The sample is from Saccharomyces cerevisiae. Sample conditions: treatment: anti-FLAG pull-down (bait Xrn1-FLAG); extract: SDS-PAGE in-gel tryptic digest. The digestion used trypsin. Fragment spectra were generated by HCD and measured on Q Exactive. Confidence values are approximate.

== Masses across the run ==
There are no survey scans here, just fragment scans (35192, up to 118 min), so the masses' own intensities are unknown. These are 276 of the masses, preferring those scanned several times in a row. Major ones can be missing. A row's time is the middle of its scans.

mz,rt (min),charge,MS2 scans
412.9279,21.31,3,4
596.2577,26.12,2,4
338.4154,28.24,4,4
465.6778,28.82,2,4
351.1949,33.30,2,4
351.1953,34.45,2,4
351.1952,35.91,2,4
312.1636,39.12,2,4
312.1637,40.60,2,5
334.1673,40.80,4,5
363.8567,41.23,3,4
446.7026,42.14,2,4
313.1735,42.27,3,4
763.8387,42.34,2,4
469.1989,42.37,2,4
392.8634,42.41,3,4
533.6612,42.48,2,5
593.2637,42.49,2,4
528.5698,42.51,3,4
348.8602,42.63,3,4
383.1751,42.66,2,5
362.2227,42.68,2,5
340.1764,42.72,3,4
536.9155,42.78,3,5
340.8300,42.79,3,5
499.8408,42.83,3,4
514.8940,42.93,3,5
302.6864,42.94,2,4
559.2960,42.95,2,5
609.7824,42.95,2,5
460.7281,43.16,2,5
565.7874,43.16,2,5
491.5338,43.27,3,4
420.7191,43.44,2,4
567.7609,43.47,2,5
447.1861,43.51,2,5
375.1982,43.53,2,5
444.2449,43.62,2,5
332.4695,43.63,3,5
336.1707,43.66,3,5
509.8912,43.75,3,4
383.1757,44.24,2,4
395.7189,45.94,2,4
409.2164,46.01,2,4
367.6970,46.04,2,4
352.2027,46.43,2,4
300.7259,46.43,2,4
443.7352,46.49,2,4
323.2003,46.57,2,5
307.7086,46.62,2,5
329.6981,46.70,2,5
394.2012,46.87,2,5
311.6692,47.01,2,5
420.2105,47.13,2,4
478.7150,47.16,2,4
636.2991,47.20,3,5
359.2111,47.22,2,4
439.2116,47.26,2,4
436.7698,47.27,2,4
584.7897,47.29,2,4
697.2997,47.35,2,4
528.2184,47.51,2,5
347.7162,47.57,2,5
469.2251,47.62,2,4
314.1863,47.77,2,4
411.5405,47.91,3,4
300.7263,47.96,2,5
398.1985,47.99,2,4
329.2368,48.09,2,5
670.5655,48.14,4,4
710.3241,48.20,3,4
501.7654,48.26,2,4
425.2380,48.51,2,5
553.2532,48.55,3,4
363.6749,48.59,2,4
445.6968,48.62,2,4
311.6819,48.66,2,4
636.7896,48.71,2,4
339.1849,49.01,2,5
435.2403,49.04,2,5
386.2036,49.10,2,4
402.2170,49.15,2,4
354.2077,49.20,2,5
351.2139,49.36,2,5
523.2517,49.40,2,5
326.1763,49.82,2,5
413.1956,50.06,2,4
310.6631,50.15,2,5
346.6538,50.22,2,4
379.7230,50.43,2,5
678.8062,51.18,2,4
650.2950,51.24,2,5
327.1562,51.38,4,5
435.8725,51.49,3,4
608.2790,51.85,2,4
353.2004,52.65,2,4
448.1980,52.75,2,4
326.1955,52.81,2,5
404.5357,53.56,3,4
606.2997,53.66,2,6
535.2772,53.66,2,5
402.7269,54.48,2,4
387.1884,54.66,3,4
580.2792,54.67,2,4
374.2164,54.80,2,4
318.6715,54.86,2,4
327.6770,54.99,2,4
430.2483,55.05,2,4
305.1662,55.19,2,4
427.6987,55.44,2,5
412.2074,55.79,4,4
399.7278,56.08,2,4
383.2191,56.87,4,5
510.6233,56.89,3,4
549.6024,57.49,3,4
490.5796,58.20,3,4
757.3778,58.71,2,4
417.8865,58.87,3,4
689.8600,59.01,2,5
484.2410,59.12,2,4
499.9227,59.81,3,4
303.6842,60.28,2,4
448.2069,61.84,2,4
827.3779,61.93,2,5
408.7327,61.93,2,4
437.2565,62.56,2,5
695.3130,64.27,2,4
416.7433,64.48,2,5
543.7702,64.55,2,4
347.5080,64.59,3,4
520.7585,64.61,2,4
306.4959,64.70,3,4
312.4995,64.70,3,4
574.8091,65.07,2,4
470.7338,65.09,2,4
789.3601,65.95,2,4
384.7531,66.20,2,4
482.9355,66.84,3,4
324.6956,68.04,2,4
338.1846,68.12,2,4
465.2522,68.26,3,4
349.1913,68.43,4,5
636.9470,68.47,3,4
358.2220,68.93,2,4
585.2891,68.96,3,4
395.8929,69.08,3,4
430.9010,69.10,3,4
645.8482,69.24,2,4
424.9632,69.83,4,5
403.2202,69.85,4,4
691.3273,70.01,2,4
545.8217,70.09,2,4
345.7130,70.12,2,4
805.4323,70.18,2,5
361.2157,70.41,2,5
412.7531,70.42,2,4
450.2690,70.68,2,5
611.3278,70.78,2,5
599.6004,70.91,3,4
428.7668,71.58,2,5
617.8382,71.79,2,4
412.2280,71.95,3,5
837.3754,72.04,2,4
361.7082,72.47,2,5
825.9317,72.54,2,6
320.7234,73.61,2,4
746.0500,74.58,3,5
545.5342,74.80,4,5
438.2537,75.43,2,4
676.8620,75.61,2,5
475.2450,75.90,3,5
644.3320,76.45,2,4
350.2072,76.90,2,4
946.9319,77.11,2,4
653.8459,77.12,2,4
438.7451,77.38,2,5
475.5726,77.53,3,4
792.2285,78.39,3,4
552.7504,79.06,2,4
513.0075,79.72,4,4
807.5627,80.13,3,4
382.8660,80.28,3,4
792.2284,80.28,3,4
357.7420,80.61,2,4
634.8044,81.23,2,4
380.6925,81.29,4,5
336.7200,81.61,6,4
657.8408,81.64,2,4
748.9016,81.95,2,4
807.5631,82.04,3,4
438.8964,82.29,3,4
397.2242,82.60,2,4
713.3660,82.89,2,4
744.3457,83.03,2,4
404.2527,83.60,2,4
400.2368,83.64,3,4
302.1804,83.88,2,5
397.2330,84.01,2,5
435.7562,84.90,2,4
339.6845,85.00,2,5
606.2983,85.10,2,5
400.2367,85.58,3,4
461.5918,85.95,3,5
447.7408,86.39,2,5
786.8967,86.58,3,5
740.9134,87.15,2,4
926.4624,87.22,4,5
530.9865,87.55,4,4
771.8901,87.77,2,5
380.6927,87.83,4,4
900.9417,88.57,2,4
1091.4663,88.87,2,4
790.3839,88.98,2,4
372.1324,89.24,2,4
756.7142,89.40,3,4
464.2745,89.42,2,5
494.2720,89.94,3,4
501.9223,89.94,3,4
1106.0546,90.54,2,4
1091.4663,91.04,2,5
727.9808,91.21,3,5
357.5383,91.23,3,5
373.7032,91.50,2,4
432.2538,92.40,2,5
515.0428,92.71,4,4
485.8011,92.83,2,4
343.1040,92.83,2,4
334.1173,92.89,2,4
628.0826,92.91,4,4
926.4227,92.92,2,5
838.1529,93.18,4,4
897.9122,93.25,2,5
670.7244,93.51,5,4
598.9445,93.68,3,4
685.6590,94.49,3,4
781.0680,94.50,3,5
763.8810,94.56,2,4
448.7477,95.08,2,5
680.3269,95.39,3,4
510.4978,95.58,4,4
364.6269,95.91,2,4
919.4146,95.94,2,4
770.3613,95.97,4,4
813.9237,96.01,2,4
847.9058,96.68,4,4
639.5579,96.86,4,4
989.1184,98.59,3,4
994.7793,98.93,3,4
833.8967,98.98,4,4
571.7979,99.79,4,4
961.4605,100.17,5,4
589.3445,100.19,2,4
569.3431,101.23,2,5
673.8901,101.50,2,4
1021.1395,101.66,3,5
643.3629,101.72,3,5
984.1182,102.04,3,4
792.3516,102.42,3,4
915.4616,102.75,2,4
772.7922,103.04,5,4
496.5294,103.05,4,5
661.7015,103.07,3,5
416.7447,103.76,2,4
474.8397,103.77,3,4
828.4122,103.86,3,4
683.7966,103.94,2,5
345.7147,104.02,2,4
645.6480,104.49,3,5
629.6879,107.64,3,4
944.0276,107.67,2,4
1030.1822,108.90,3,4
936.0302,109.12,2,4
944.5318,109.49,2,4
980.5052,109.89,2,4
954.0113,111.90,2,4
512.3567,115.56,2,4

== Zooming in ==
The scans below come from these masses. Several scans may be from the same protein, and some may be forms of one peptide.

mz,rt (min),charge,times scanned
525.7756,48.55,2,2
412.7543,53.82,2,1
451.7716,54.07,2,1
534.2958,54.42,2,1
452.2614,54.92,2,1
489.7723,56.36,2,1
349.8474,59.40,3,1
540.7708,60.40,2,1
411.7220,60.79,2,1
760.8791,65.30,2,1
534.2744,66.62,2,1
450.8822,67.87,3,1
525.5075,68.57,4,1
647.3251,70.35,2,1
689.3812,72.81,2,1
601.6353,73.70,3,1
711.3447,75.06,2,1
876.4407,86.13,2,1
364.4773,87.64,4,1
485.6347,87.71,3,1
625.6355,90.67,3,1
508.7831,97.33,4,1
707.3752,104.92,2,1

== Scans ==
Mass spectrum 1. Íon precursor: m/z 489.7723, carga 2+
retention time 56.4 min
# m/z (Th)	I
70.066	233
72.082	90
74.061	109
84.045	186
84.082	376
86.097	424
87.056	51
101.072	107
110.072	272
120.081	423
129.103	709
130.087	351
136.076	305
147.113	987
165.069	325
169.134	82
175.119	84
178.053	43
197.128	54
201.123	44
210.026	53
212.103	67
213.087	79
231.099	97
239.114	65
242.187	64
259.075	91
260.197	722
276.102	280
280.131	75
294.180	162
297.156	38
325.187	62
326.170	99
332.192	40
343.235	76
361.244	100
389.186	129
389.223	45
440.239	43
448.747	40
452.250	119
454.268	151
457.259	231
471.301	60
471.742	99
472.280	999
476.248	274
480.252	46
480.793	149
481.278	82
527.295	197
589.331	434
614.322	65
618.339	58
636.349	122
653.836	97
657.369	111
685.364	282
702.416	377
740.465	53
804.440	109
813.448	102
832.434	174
What each peak is: 147.113 y(1) +K, 294.180 y(2) +F, 452.250 y(4) +SA, 527.295 b(5), 614.322 b(6) +S, 685.364 b(7) +A, 832.434 b(8) +F, 129.103 y(1)-H2O, 130.087 y(1)-NH3, 657.369 a(7), 804.440 a(8), 72.082 imm. V, 84.082 imm. K-NH3, 120.081 imm. F
Proposed sequence: RVVGDSAFK
Conf.: 95%

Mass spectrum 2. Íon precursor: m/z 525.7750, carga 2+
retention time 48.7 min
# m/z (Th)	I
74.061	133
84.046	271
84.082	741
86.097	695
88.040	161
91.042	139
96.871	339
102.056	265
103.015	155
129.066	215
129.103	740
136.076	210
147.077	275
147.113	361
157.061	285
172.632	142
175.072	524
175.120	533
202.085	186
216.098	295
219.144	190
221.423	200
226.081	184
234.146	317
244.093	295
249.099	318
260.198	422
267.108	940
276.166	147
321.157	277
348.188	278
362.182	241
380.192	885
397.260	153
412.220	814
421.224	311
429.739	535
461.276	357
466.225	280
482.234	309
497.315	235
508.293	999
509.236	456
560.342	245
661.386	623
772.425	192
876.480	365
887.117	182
What each peak is: 147.113 y(1) +K, 234.146 y(2) +S, 348.188 y(3) +N, 461.276 y(4) +I, 560.342 y(5) +V, 661.386 y(6) +T, 876.480 y(8) +SQ, 175.072 b(2) +SS, 129.103 y(1)-H2O, 772.425 y(7)-NH3, 429.739 y(8)-H2O++, 157.061 b(2)-H2O, 244.093 b(3)-H2O, 147.077 a(2), 74.061 imm. T, 84.046 imm. Q-NH3, 84.082 imm. K-NH3, 86.097 imm. L/I
Proposed sequence: SSSQTVINSK
Conf.: 99%

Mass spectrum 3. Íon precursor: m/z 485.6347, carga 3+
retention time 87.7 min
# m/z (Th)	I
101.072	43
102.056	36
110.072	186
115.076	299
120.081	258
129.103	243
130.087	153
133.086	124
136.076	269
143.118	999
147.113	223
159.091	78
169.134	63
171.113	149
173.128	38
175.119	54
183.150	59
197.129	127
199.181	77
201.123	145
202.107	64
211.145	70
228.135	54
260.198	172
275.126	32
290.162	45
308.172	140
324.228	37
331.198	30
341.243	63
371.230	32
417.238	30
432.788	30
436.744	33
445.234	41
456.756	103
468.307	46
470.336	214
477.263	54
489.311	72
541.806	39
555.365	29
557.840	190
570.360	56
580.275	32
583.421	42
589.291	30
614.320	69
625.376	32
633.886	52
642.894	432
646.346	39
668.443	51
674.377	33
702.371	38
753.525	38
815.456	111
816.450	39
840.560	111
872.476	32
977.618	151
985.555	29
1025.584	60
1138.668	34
What each peak is: 147.113 y(1) +K, 260.198 y(2) +L, 470.336 y(4) +PI, 583.421 y(5) +L, 753.525 y(7) +GL, 840.560 y(8) +S, 977.618 y(9) +H, 489.311 y(9)++, 557.840 y(10)++ +H, 642.894 y(12)++ +GI, 171.113 b(2) +GI, 228.135 b(3) +G, 308.172 b(6)++ +IHH, 702.371 b(7) +S, 872.476 b(9) +GL, 436.744 b(9)++, 985.555 b(10) +L, 541.806 b(11)++ +P, 129.103 y(1)-H2O, 130.087 y(1)-NH3, 633.886 y(12)-H2O++, 143.118 a(2), 674.377 a(7), 183.150 LP-CO internal, 211.145 LP internal, 275.126 HH internal, 324.228 LLP internal, 371.230 SGLL internal, 445.234 GIHH internal, 110.072 imm. H
Proposed sequence: GIGIHHSGLLPILK
Conf.: 99%

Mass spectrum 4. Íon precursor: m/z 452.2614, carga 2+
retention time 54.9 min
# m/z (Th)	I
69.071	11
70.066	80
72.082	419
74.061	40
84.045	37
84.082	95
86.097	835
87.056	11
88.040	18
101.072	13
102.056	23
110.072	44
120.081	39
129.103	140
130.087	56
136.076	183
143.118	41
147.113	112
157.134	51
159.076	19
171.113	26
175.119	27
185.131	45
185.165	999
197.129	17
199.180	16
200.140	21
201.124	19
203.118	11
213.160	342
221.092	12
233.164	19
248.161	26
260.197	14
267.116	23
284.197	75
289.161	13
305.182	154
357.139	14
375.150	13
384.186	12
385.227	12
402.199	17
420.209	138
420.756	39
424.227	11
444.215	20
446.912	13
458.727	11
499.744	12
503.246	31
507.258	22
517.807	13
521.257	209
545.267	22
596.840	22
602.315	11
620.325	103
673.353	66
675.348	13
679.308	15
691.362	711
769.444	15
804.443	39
What each peak is: 147.113 y(1) +K, 248.161 y(2) +T, 305.182 y(3) +G, 420.209 y(4) +N(deam), 521.257 y(5) +T, 620.325 y(6) +V, 691.362 y(7) +A, 804.443 y(8) +I, 213.160 b(2) +VI, 284.197 b(3) +A, 129.103 y(1)-H2O, 130.087 y(1)-NH3, 402.199 y(4)-H2O, 503.246 y(5)-H2O, 602.315 y(6)-H2O, 673.353 y(7)-H2O, 185.165 a(2), 143.118 AV-CO internal, 157.134 IA-CO internal, 159.076 GT internal, 171.113 AV internal, 185.131 IA internal, 201.124 VT internal, 375.150 TN(deam)GT internal, 72.082 imm. V, 74.061 imm. T, 84.082 imm. K-NH3, 86.097 imm. L/I
Proposed sequence: VIAVTN(deam)GTK
Conf.: 99%

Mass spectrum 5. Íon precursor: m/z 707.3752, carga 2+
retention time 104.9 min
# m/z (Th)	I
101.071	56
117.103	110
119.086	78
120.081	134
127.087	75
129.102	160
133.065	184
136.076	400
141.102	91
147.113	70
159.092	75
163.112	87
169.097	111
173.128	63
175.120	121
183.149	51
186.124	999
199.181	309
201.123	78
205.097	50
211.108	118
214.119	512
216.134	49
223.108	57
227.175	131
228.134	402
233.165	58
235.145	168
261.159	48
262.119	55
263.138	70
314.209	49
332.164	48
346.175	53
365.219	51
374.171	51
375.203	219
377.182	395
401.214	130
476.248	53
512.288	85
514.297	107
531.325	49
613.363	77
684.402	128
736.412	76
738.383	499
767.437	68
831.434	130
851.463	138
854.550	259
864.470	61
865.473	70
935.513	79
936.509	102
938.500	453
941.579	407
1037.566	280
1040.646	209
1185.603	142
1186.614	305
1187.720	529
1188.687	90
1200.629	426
What each peak is: 147.113 y(1) +K, 365.219 y(3) +AF, 512.288 y(4) +F, 738.383 y(6) +PE, 851.463 y(7) +L, 938.500 y(8) +S, 1037.566 y(9) +V, 1200.629 y(10) +Y, 214.119 b(2) +NV, 377.182 b(3) +Y, 476.248 b(4) +V, 129.102 y(1)-H2O, 186.124 a(2), 173.128 SL-CO internal, 201.123 SL internal, 235.145 VY-CO internal, 263.138 VY internal, 374.171 PEF internal, 120.081 imm. F, 136.076 imm. Y
Proposed sequence: NVYVSLPEFAFK
Conf.: 99%
Probably co-isolated: VQFVSPLIVVTGR (2+), giving 175.120 y(1), 228.134 b(2), 375.203 b(3), 531.325 y(5), 854.550 y(8), 941.579 y(9), 1040.646 y(10), 1187.720 y(11)

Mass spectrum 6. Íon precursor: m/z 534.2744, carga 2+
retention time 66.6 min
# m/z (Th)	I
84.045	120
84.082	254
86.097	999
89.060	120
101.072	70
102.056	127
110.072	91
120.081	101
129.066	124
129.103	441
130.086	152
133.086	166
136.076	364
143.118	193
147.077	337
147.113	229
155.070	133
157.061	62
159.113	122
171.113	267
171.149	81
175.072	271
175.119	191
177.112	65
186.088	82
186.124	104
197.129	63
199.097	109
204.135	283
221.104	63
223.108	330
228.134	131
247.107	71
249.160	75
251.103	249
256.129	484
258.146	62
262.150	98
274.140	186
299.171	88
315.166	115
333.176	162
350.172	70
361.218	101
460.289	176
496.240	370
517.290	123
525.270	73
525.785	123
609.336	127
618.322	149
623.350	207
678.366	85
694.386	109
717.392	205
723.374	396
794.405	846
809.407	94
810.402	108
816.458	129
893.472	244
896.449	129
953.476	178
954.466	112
What each peak is: 147.113 y(1) +K, 204.135 y(2) +G, 333.176 y(3) +E, 496.240 y(4) +Y, 723.374 y(6) +NI, 794.405 y(7) +A, 893.472 y(8) +V, 175.072 b(2) +SS, 274.140 b(3) +V, 129.103 y(1)-H2O, 130.086 y(1)-NH3, 186.124 y(2)-H2O, 315.166 y(3)-H2O, 157.061 b(2)-H2O, 256.129 b(3)-H2O, 147.077 a(2), 525.270 precursor-H2O++, 143.118 VA-CO internal, 171.113 VA internal, 186.088 AN internal, 228.134 NI internal, 258.146 SVA internal, 299.171 ANI internal, 84.045 imm. E-H2O, 84.082 imm. K-NH3, 86.097 imm. L/I, 102.056 imm. E, 136.076 imm. Y
Proposed sequence: SSVANIYEGK
Conf.: 99%

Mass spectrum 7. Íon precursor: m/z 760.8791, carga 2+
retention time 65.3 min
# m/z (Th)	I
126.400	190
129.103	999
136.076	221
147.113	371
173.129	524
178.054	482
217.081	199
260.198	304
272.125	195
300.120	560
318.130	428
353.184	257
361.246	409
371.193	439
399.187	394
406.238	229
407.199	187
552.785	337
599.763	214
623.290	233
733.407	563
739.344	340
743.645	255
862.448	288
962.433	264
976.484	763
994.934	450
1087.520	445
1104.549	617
What each peak is: 147.113 y(1) +K, 260.198 y(2) +L, 361.246 y(3) +T, 733.407 y(7), 862.448 y(8) +E, 976.484 y(9) +N, 1104.549 y(10) +Q, 552.785 y(10)++, 217.081 b(2) +ES, 318.130 b(3) +T, 129.103 y(1)-H2O, 1087.520 y(10)-NH3, 300.120 b(3)-H2O, 399.187 b(4)-H2O
Proposed sequence: ESTVQNESGEVTLK
Conf.: 99%

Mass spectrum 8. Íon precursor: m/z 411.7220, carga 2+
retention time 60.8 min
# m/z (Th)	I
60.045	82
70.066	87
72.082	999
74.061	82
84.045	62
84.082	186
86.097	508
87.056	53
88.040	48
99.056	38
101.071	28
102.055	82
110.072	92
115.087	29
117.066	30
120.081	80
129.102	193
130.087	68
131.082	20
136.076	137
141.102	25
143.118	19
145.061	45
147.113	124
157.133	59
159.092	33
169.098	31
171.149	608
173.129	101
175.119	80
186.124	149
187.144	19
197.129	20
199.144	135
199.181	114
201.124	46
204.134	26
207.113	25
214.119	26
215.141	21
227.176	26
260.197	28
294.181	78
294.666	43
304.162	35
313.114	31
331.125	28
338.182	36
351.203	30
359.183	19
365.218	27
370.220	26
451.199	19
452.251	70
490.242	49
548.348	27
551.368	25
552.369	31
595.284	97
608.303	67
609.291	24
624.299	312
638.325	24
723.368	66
Relative to scan 1, the neutral mass is about 156.10 Da lighter. Recurring here: that scan's y(1), y(2) and y(4).
What each peak is: 147.113 y(1) +K, 294.181 y(2) +F, 365.218 y(3) +A, 452.251 y(4) +S, 624.299 y(6) +GD, 723.368 y(7) +V, 199.144 b(2) +VV, 129.102 y(1)-H2O, 130.087 y(1)-NH3, 171.149 a(2), 331.125 GDSA internal, 60.045 imm. S, 72.082 imm. V, 84.082 imm. K-NH3, 88.040 imm. D, 120.081 imm. F
Proposed sequence: VVGDSAFK
Conf.: 99%

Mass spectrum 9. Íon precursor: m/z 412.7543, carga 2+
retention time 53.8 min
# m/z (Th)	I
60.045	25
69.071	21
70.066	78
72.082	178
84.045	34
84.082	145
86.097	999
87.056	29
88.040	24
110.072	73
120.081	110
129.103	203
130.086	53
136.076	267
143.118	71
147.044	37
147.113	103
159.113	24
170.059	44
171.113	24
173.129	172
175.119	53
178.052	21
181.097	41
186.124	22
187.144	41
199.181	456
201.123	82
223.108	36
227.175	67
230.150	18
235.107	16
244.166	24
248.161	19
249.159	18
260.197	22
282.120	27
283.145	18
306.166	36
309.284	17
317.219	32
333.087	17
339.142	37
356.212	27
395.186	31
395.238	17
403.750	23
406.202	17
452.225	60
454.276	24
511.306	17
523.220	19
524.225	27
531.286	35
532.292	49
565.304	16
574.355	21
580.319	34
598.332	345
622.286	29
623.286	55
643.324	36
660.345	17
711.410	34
What each peak is: 147.113 y(1) +K, 260.197 y(2) +L, 317.219 y(3) +G, 454.276 y(4) +H, 511.306 y(5) +G, 598.332 y(6) +S, 711.410 y(7) +I, 356.212 y(7)++, 227.175 b(2) +LI, 565.304 b(6), 129.103 y(1)-H2O, 130.086 y(1)-NH3, 580.319 y(6)-H2O, 199.181 a(2), 403.750 precursor-H2O++, 143.118 GL-CO internal, 171.113 GL internal, 173.129 IS-CO internal, 201.123 IS internal, 282.120 SGH internal, 339.142 SGHG internal, 60.045 imm. S, 84.082 imm. K-NH3, 86.097 imm. L/I, 110.072 imm. H
Proposed sequence: LISGHGLK
Conf.: 99%

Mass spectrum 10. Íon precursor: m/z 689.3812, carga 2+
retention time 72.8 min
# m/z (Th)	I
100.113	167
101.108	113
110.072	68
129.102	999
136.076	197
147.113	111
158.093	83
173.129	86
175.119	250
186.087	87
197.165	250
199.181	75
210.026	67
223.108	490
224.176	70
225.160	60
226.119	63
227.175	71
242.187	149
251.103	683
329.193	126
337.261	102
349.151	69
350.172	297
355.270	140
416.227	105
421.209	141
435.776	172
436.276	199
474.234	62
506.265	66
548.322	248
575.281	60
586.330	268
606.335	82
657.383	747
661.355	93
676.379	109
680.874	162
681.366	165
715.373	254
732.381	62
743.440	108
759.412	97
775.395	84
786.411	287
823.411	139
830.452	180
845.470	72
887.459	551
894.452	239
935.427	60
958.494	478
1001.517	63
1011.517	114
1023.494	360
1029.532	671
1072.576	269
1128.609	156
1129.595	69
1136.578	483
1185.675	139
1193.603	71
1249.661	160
What each peak is: 175.119 y(1) +R, 1023.494 y(8), 1136.578 y(9) +L, 1249.661 y(10) +I, 242.187 b(2) +KI, 355.270 b(3) +L, 158.093 y(1)-NH3, 224.176 b(2)-H2O, 225.160 b(2)-NH3, 337.261 b(3)-H2O, 1072.576 b(9)-NH3, 101.108 a(1), 680.874 precursor-NH3++, 136.076 imm. Y
Proposed sequence: KILSNEQIYNR
Conf.: 90%

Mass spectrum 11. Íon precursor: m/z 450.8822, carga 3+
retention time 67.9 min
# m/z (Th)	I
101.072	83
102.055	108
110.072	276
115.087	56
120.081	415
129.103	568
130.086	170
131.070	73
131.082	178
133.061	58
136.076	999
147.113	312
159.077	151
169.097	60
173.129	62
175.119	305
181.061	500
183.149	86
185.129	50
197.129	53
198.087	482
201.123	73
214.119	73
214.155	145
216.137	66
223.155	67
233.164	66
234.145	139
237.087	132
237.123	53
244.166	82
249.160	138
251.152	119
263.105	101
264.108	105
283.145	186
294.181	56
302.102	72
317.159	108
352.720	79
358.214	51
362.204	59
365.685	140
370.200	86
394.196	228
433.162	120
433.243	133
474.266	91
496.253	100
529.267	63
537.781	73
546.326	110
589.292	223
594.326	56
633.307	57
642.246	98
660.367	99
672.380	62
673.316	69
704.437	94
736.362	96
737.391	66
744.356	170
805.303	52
What each peak is: 147.113 y(1) +K, 362.204 y(3) +SQ, 433.243 y(4) +A, 546.326 y(5) +I, 642.246 b(5), 805.303 b(6) +Y, 129.103 y(1)-H2O, 130.086 y(1)-NH3, 101.072 imm. Q, 110.072 imm. H, 136.076 imm. Y
Proposed sequence: C(cam)HIC(cam)AYIASQK
Conf.: 98%

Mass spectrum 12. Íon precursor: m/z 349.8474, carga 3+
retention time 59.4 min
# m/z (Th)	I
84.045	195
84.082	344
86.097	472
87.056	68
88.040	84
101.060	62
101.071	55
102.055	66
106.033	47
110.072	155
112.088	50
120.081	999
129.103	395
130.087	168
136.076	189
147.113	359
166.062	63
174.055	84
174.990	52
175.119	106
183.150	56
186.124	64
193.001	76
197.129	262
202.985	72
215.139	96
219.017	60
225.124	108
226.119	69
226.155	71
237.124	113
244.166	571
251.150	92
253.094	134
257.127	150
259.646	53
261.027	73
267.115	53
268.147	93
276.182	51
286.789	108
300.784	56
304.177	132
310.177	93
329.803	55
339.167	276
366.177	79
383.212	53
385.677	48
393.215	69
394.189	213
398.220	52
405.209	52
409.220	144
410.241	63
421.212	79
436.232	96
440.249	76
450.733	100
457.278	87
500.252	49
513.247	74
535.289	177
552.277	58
What each peak is: 147.113 y(1) +K, 310.177 y(2) +Y, 535.289 y(4) +PQ, 268.147 y(4)++, 394.189 y(6)++ +HD, 450.733 y(7)++ +I, 398.220 b(3) +FIH, 513.247 b(4) +D, 257.127 b(4)++, 129.103 y(1)-H2O, 130.087 y(1)-NH3, 421.212 y(3)-NH3, 385.677 y(6)-NH3++, 366.177 IHD internal, 84.045 imm. Q-NH3, 84.082 imm. K-NH3, 86.097 imm. L/I, 88.040 imm. D, 101.071 imm. Q, 110.072 imm. H, 120.081 imm. F, 136.076 imm. Y
Proposed sequence: FIHDPQYK
Conf.: 99%

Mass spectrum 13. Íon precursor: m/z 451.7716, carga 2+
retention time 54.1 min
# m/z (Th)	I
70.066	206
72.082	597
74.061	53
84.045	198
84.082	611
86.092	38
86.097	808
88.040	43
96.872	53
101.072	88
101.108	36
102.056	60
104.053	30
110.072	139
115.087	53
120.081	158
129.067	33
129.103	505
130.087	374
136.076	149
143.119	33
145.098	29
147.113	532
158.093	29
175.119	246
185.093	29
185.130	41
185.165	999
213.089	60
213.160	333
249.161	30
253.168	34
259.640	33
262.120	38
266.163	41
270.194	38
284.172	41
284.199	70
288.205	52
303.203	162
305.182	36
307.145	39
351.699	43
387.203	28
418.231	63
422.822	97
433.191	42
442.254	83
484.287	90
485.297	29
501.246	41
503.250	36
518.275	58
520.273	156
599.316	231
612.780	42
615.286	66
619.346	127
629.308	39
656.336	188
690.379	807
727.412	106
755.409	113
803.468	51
Compared with scan 4, this peptide measures about 0.98 Da lighter. The peaks in common include that scan's b(2), b(3), y(1) and y(3). Moved by the same mass: scan 4's y(5) to 520.273, y(6) to 619.346, y(7) to 690.379, y(8) to 803.468.
What each peak is: 147.113 y(1) +K, 305.182 y(3) +GT, 520.273 y(5) +TN, 619.346 y(6) +V, 690.379 y(7) +A, 803.468 y(8) +I, 213.160 b(2) +VI, 284.199 b(3) +A, 129.103 y(1)-H2O, 130.087 y(1)-NH3, 503.250 y(5)-NH3, 185.165 a(2), 185.130 IA internal, 72.082 imm. V, 74.061 imm. T, 84.082 imm. K-NH3, 86.097 imm. L/I, 101.108 imm. K
Proposed sequence: VIAVTNGTK
Conf.: 99%

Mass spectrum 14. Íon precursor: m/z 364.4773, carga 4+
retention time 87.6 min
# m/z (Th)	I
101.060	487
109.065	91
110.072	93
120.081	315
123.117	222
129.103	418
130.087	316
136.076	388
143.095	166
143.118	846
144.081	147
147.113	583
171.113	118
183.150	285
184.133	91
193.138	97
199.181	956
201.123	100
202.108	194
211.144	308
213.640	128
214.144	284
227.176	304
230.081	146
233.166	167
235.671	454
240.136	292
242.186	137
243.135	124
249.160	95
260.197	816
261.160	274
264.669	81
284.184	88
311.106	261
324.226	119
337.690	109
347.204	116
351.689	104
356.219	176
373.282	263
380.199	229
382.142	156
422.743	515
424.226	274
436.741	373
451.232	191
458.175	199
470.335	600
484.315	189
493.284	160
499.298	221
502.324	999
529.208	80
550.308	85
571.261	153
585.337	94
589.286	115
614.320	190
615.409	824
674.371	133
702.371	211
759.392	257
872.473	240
Same neutral mass as scan 3, in a different charge state and at about the same time. The peaks in common include scan 3's b(2), b(7), b(9), b(9)++, y(1), y(2) and y(4).
What each peak is: 147.113 y(1) +K, 260.197 y(2) +L, 373.282 y(3) +I, 470.335 y(4) +P, 235.671 y(4)++, 171.113 b(2) +GI, 702.371 b(7), 351.689 b(7)++, 759.392 b(8) +G, 380.199 b(8)++, 872.473 b(9) +L, 436.741 b(9)++, 493.284 b(10)++ +L, 129.103 y(1)-H2O, 130.087 y(1)-NH3, 242.186 y(2)-H2O, 143.118 a(2), 674.371 a(7), 110.072 imm. H
Proposed sequence: GIGIHHSGLLPILK
Conf.: 99%

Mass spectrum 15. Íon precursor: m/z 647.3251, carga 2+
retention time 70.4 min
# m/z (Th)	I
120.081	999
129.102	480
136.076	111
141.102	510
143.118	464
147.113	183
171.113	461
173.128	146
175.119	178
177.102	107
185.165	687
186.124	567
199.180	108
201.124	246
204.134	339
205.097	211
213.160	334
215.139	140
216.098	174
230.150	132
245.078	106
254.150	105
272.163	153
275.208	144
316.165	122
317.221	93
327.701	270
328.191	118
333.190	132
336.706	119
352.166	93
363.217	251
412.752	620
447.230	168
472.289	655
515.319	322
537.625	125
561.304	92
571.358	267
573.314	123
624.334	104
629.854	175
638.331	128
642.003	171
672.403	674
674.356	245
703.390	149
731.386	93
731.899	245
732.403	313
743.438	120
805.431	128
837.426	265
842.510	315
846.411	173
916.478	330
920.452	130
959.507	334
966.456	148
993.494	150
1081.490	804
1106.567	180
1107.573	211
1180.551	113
What each peak is: 175.119 y(1) +R, 333.190 y(3) +AS, 447.230 y(4) +N, 674.356 y(6) +NI, 837.426 y(7) +Y, 966.456 y(8) +E, 1081.490 y(9) +D, 1180.551 y(10) +V, 213.160 b(2) +IV, 328.191 b(3) +D, 316.165 y(3)-NH3, 185.165 a(2), 638.331 precursor-H2O++, 136.076 imm. Y
Proposed sequence: IVDEYNINASR
Conf.: 99%

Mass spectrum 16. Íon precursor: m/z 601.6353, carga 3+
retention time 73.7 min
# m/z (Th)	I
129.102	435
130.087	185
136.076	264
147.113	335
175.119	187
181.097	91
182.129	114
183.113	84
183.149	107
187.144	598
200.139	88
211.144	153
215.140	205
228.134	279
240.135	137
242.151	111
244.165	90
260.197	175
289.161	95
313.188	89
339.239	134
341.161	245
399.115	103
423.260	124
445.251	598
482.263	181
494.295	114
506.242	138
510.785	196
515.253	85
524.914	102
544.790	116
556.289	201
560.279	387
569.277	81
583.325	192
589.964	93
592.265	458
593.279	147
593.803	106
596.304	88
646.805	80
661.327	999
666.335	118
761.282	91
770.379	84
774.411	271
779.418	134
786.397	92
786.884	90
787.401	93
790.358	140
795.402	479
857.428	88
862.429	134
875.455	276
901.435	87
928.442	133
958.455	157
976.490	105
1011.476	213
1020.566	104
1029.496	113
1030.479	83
What each peak is: 175.119 y(1) +R, 289.161 y(2) +N, 445.251 y(4) +GV, 560.279 y(5) +D, 661.327 y(6) +T, 774.411 y(7) +L, 875.455 y(8) +T, 770.379 b(6), 928.442 b(8) +SA, 1029.496 b(9) +T, 515.253 b(9)++, 1011.476 b(9)-H2O, 506.242 b(9)-H2O++
Proposed sequence: LVHM(ox)LC(cam)SATLTDGVNR
Conf.: 99%

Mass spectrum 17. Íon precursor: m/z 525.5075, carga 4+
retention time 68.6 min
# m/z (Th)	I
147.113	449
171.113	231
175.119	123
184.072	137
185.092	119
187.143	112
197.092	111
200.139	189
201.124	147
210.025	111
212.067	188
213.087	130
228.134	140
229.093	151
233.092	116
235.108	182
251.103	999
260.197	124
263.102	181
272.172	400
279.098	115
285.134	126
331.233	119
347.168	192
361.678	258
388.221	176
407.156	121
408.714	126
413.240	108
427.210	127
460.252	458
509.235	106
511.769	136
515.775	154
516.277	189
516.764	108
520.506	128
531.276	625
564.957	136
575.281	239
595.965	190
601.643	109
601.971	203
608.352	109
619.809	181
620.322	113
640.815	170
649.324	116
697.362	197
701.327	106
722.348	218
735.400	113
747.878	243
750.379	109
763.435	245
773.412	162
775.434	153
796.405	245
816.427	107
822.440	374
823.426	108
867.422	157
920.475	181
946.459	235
What each peak is: 147.113 y(1) +K, 511.769 y(9)++, 640.815 y(11)++ +EE, 697.362 y(12)++ +I, 747.878 y(13)++ +T, 796.405 y(14)++ +P, 531.276 y(14)+++, 564.957 y(15)+++ +T, 279.098 b(2) +DY, 407.156 b(3) +Q, 251.103 a(2), 413.240 TPTI internal, 509.235 IEEH internal
Proposed sequence: DYQTPTIEEHSTHLSNVK
Conf.: 90%

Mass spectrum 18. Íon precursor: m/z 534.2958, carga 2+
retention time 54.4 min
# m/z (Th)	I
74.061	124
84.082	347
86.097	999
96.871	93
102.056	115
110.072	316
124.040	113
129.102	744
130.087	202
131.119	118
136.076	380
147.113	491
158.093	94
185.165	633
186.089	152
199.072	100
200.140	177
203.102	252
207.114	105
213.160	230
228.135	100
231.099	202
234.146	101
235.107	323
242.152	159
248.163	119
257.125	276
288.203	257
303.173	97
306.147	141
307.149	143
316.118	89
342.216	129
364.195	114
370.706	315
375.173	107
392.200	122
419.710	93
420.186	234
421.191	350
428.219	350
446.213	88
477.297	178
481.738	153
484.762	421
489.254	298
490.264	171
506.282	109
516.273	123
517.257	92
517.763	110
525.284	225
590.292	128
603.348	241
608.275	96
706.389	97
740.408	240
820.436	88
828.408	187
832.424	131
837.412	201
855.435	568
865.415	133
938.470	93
What each peak is: 147.113 y(1) +K, 248.163 y(2) +T, 490.264 y(4) +QN, 603.348 y(5) +L, 740.408 y(6) +H, 370.706 y(6)++, 855.435 y(7) +D, 428.219 y(7)++, 484.762 y(8)++ +L, 213.160 b(2) +VL, 706.389 b(6), 820.436 b(7) +N, 129.102 y(1)-H2O, 130.087 y(1)-NH3, 419.710 y(7)-NH3++, 185.165 a(2), 242.152 LQ internal, 74.061 imm. T, 84.082 imm. K-NH3, 86.097 imm. L/I, 110.072 imm. H
Proposed sequence: VLDHLQNTK
Conf.: 99%

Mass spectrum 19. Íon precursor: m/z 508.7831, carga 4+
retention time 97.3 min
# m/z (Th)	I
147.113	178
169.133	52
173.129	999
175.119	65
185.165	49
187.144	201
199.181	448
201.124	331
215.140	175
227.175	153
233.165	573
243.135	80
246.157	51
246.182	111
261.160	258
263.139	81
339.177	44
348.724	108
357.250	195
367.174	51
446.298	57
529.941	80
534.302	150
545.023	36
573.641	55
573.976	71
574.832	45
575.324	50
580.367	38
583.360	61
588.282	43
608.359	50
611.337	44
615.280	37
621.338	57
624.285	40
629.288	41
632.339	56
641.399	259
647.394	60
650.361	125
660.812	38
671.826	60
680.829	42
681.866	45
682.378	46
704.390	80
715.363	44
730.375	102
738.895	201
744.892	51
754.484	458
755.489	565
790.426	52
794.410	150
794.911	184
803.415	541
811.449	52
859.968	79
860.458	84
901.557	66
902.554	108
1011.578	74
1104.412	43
What each peak is: 147.113 y(1) +K, 246.182 y(2) +V, 446.298 y(4) +SI, 583.360 y(5) +H, 348.724 y(6)++ +L, 1011.578 y(9) +SID, 632.339 y(11)++ +DH, 738.895 y(13)++ +NV, 803.415 y(14)++ +E, 573.641 y(15)+++ +I, 201.124 b(2) +SL, 215.140 y(4)-NH3++, 730.375 y(13)-NH3++, 794.410 y(14)-H2O++, 173.129 a(2), 199.181 LL-CO internal, 227.175 LL internal, 243.135 IE internal, 573.976 y(15)+++ isotope, 794.911 y(14)-H2O++ isotope
Proposed sequence: SLLIENVDHSIDLHSIVK
Conf.: 99%

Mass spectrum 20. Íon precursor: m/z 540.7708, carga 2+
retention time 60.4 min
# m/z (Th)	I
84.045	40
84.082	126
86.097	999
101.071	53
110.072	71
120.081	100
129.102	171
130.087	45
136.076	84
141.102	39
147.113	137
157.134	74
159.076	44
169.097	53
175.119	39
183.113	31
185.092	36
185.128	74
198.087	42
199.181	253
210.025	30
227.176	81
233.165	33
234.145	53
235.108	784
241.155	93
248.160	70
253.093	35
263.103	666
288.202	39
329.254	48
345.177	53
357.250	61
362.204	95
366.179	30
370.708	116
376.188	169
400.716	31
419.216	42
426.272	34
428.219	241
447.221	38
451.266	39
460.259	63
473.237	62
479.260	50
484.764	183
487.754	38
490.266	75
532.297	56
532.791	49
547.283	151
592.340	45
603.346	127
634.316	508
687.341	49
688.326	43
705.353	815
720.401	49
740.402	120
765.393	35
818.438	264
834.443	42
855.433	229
What each peak is: 147.113 y(1) +K, 234.145 y(2) +S, 362.204 y(3) +Q, 490.266 y(4) +Q, 547.283 y(5) +G, 634.316 y(6) +S, 705.353 y(7) +A, 818.438 y(8) +I, 263.103 b(2) +DF, 376.188 b(3) +I, 447.221 b(4) +A, 129.102 y(1)-H2O, 130.087 y(1)-NH3, 345.177 y(3)-NH3, 473.237 y(4)-NH3, 687.341 y(7)-H2O, 688.326 y(7)-NH3, 400.716 y(8)-H2O++, 235.108 a(2), 157.134 IA-CO internal, 159.076 AS internal, 185.128 IA internal, 84.045 imm. Q-NH3, 84.082 imm. K-NH3, 86.097 imm. L/I, 101.071 imm. Q, 120.081 imm. F
Proposed sequence: DFIASGQQSK
Conf.: 99%
Probably co-isolated: LLDHLQNTK (2+), giving 227.176 b(2), 248.160 y(2), 479.260 b(4), 603.346 y(5), 720.401 b(6), 740.402 y(6), 834.443 b(7), 855.433 y(7)

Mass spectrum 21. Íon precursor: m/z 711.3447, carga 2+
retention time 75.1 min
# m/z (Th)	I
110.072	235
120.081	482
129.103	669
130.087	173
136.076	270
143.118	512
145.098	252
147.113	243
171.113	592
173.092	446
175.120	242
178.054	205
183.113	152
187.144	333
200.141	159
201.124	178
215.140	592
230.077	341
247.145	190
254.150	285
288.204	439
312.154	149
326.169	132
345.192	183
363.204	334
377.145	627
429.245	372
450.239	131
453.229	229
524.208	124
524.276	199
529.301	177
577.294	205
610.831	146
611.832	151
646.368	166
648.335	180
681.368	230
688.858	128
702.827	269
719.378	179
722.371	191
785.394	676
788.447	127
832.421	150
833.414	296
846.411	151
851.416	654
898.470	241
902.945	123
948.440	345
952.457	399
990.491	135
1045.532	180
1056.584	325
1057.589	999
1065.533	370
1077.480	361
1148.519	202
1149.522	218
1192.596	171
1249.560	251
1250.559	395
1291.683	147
What each peak is: 147.113 y(1) +K, 577.294 y(6), 648.335 y(7) +A, 785.394 y(8) +H, 898.470 y(9) +I, 1045.532 y(10) +F, 1192.596 y(11) +F, 230.077 b(2) +ND, 377.145 b(3) +F, 524.208 b(4) +F, 129.103 y(1)-H2O, 130.087 y(1)-NH3, 702.827 precursor-NH3++, 110.072 imm. H, 120.081 imm. F
Proposed sequence: NDFFIHAQTGSGK
Conf.: 99%

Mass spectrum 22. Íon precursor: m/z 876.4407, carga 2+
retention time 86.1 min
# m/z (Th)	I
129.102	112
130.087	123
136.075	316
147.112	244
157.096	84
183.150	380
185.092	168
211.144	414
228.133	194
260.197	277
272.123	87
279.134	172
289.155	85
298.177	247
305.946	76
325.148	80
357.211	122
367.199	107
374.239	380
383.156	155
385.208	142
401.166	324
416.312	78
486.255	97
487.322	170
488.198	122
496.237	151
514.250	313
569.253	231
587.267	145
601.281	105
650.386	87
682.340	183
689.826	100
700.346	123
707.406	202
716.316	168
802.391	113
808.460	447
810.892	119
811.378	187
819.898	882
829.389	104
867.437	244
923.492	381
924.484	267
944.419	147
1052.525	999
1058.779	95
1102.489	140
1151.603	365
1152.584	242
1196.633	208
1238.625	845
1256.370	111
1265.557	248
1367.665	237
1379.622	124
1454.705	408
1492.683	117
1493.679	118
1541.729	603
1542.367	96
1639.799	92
What each peak is: 147.112 y(1) +K, 260.197 y(2) +I, 374.239 y(3) +N, 487.322 y(4) +L, 650.386 y(5) +Y, 707.406 y(6) +G, 808.460 y(7) +T, 923.492 y(8) +D, 1052.525 y(9) +E, 1151.603 y(10) +V, 1238.625 y(11) +S, 1367.665 y(12) +E, 1454.705 y(13) +S, 1541.729 y(14) +S, 819.898 y(15)++ +P, 211.144 b(2) +LP, 298.177 b(3) +S, 385.208 b(4) +S, 514.250 b(5) +E, 601.281 b(6) +S, 700.346 b(7) +V, 829.389 b(8) +E, 944.419 b(9) +D, 1102.489 b(11) +TG, 1265.557 b(12) +Y, 1492.683 b(14) +LN, 129.102 y(1)-H2O, 130.087 y(1)-NH3, 357.211 y(3)-NH3, 810.892 y(15)-H2O++, 367.199 b(4)-H2O, 496.237 b(5)-H2O, 682.340 b(7)-H2O, 811.378 b(8)-H2O, 183.150 a(2), 486.255 a(5), 867.437 precursor-H2O++, 157.096 PS-CO internal, 185.092 PS internal, 228.133 LN internal, 272.123 PSS internal, 401.166 PSSE internal, 488.198 PSSES internal, 587.267 PSSESV internal, 136.075 imm. Y, 1493.679 b(14) isotope
Proposed sequence: LPSSESVEDTGYLNIK
Conf.: 99%

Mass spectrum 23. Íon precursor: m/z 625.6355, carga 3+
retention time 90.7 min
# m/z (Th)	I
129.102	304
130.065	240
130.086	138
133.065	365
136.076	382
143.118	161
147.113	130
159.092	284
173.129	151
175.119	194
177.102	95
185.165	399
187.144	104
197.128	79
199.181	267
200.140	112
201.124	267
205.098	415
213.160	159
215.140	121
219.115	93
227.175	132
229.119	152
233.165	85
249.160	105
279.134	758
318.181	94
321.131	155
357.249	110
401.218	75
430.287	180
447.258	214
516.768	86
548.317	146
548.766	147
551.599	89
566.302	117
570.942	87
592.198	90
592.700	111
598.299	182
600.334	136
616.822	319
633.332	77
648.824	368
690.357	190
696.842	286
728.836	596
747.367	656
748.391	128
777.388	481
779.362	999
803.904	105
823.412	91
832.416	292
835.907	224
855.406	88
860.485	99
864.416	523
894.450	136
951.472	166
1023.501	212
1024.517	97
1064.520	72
What each peak is: 175.119 y(1) +R, 430.287 y(3) +VR, 548.766 y(9)++, 598.299 y(10)++ +V, 648.824 y(11)++ +T, 728.836 y(12)++ +C(cam), 835.907 y(14)++ +LT, 864.416 y(15)++ +G, 205.098 b(2) +FG, 318.181 b(3) +L, 516.768 y(9)-CH4SO++, 566.302 y(10)-CH4SO++, 616.822 y(11)-CH4SO++, 696.842 y(12)-CH4SO++, 803.904 y(14)-CH4SO++, 832.416 y(15)-CH4SO++, 855.406 y(15)-H2O++, 401.218 b(4)-H2O, 177.102 a(2)
Proposed sequence: FGLTC(cam)TVFM(ox)GAEDVRR
Conf.: 99%

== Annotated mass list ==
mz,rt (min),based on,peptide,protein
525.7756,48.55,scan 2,SSSQTVINSK,NAB6
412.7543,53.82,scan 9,LISGHGLK,TCB3
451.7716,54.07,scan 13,VIAVTNGTK,TRP5
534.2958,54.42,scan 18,VLDHLQNTK,DBP7
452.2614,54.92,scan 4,VIAVTN(deam)GTK,TRP5
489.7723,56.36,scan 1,RVVGDSAFK,DBP7
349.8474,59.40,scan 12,FIHDPQYK,NAB6
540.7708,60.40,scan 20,DFIASGQQSK,DBP7
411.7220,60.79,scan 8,VVGDSAFK,DBP7
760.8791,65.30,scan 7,ESTVQNESGEVTLK,NAB6
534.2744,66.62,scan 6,SSVANIYEGK,NAB6
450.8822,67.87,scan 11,C(cam)HIC(cam)AYIASQK,ORC6
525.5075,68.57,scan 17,DYQTPTIEEHSTHLSNVK,NAB6
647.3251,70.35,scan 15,IVDEYNINASR,ORC6
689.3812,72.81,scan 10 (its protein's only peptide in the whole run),KILSNEQIYNR,MIC60 (rests on one peptide)
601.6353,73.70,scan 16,LVHM(ox)LC(cam)SATLTDGVNR,DBP7
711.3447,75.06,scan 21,NDFFIHAQTGSGK,DBP7
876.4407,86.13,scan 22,LPSSESVEDTGYLNIK,TCB3
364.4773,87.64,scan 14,GIGIHHSGLLPILK,MTR4
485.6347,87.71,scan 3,GIGIHHSGLLPILK,MTR4
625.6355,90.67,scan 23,FGLTC(cam)TVFM(ox)GAEDVRR,TRP5
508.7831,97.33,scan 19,SLLIENVDHSIDLHSIVK,NAB6
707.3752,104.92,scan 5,NVYVSLPEFAFK,NAB6

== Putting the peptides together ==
- Scans 1, 8, 16, 18, 20 and 21: 6 peptides of ATP-dependent RNA helicase DBP7 (DBP7, P36120). These scans cover residues 185-197, 283-291, 345-360, 416-425 and 646-654 of its 742 residues.
- Scans 2, 5, 6, 7, 12, 17 and 19: 7 peptides of RNA-binding protein NAB6 (NAB6, Q03735). These scans cover residues 215-232, 448-457, 547-564, 745-756, 759-766, 822-835 and 1016-1025 of its 1134 residues.
- Scans 4, 13 and 23: 2 peptides of Tryptophan synthase (TRP5, P00931). These scans cover residues 423-438 and 453-461 of its 707 residues.
- Scans 9 and 22: 2 peptides of Tricalbin-3 (TCB3, Q03640). These scans cover residues 1124-1147 of its 1545 residues.
- Scans 11 and 15: 2 peptides of Origin recognition complex subunit 6 (ORC6, P38826). These scans cover residues 58-68 and 302-312 of its 435 residues.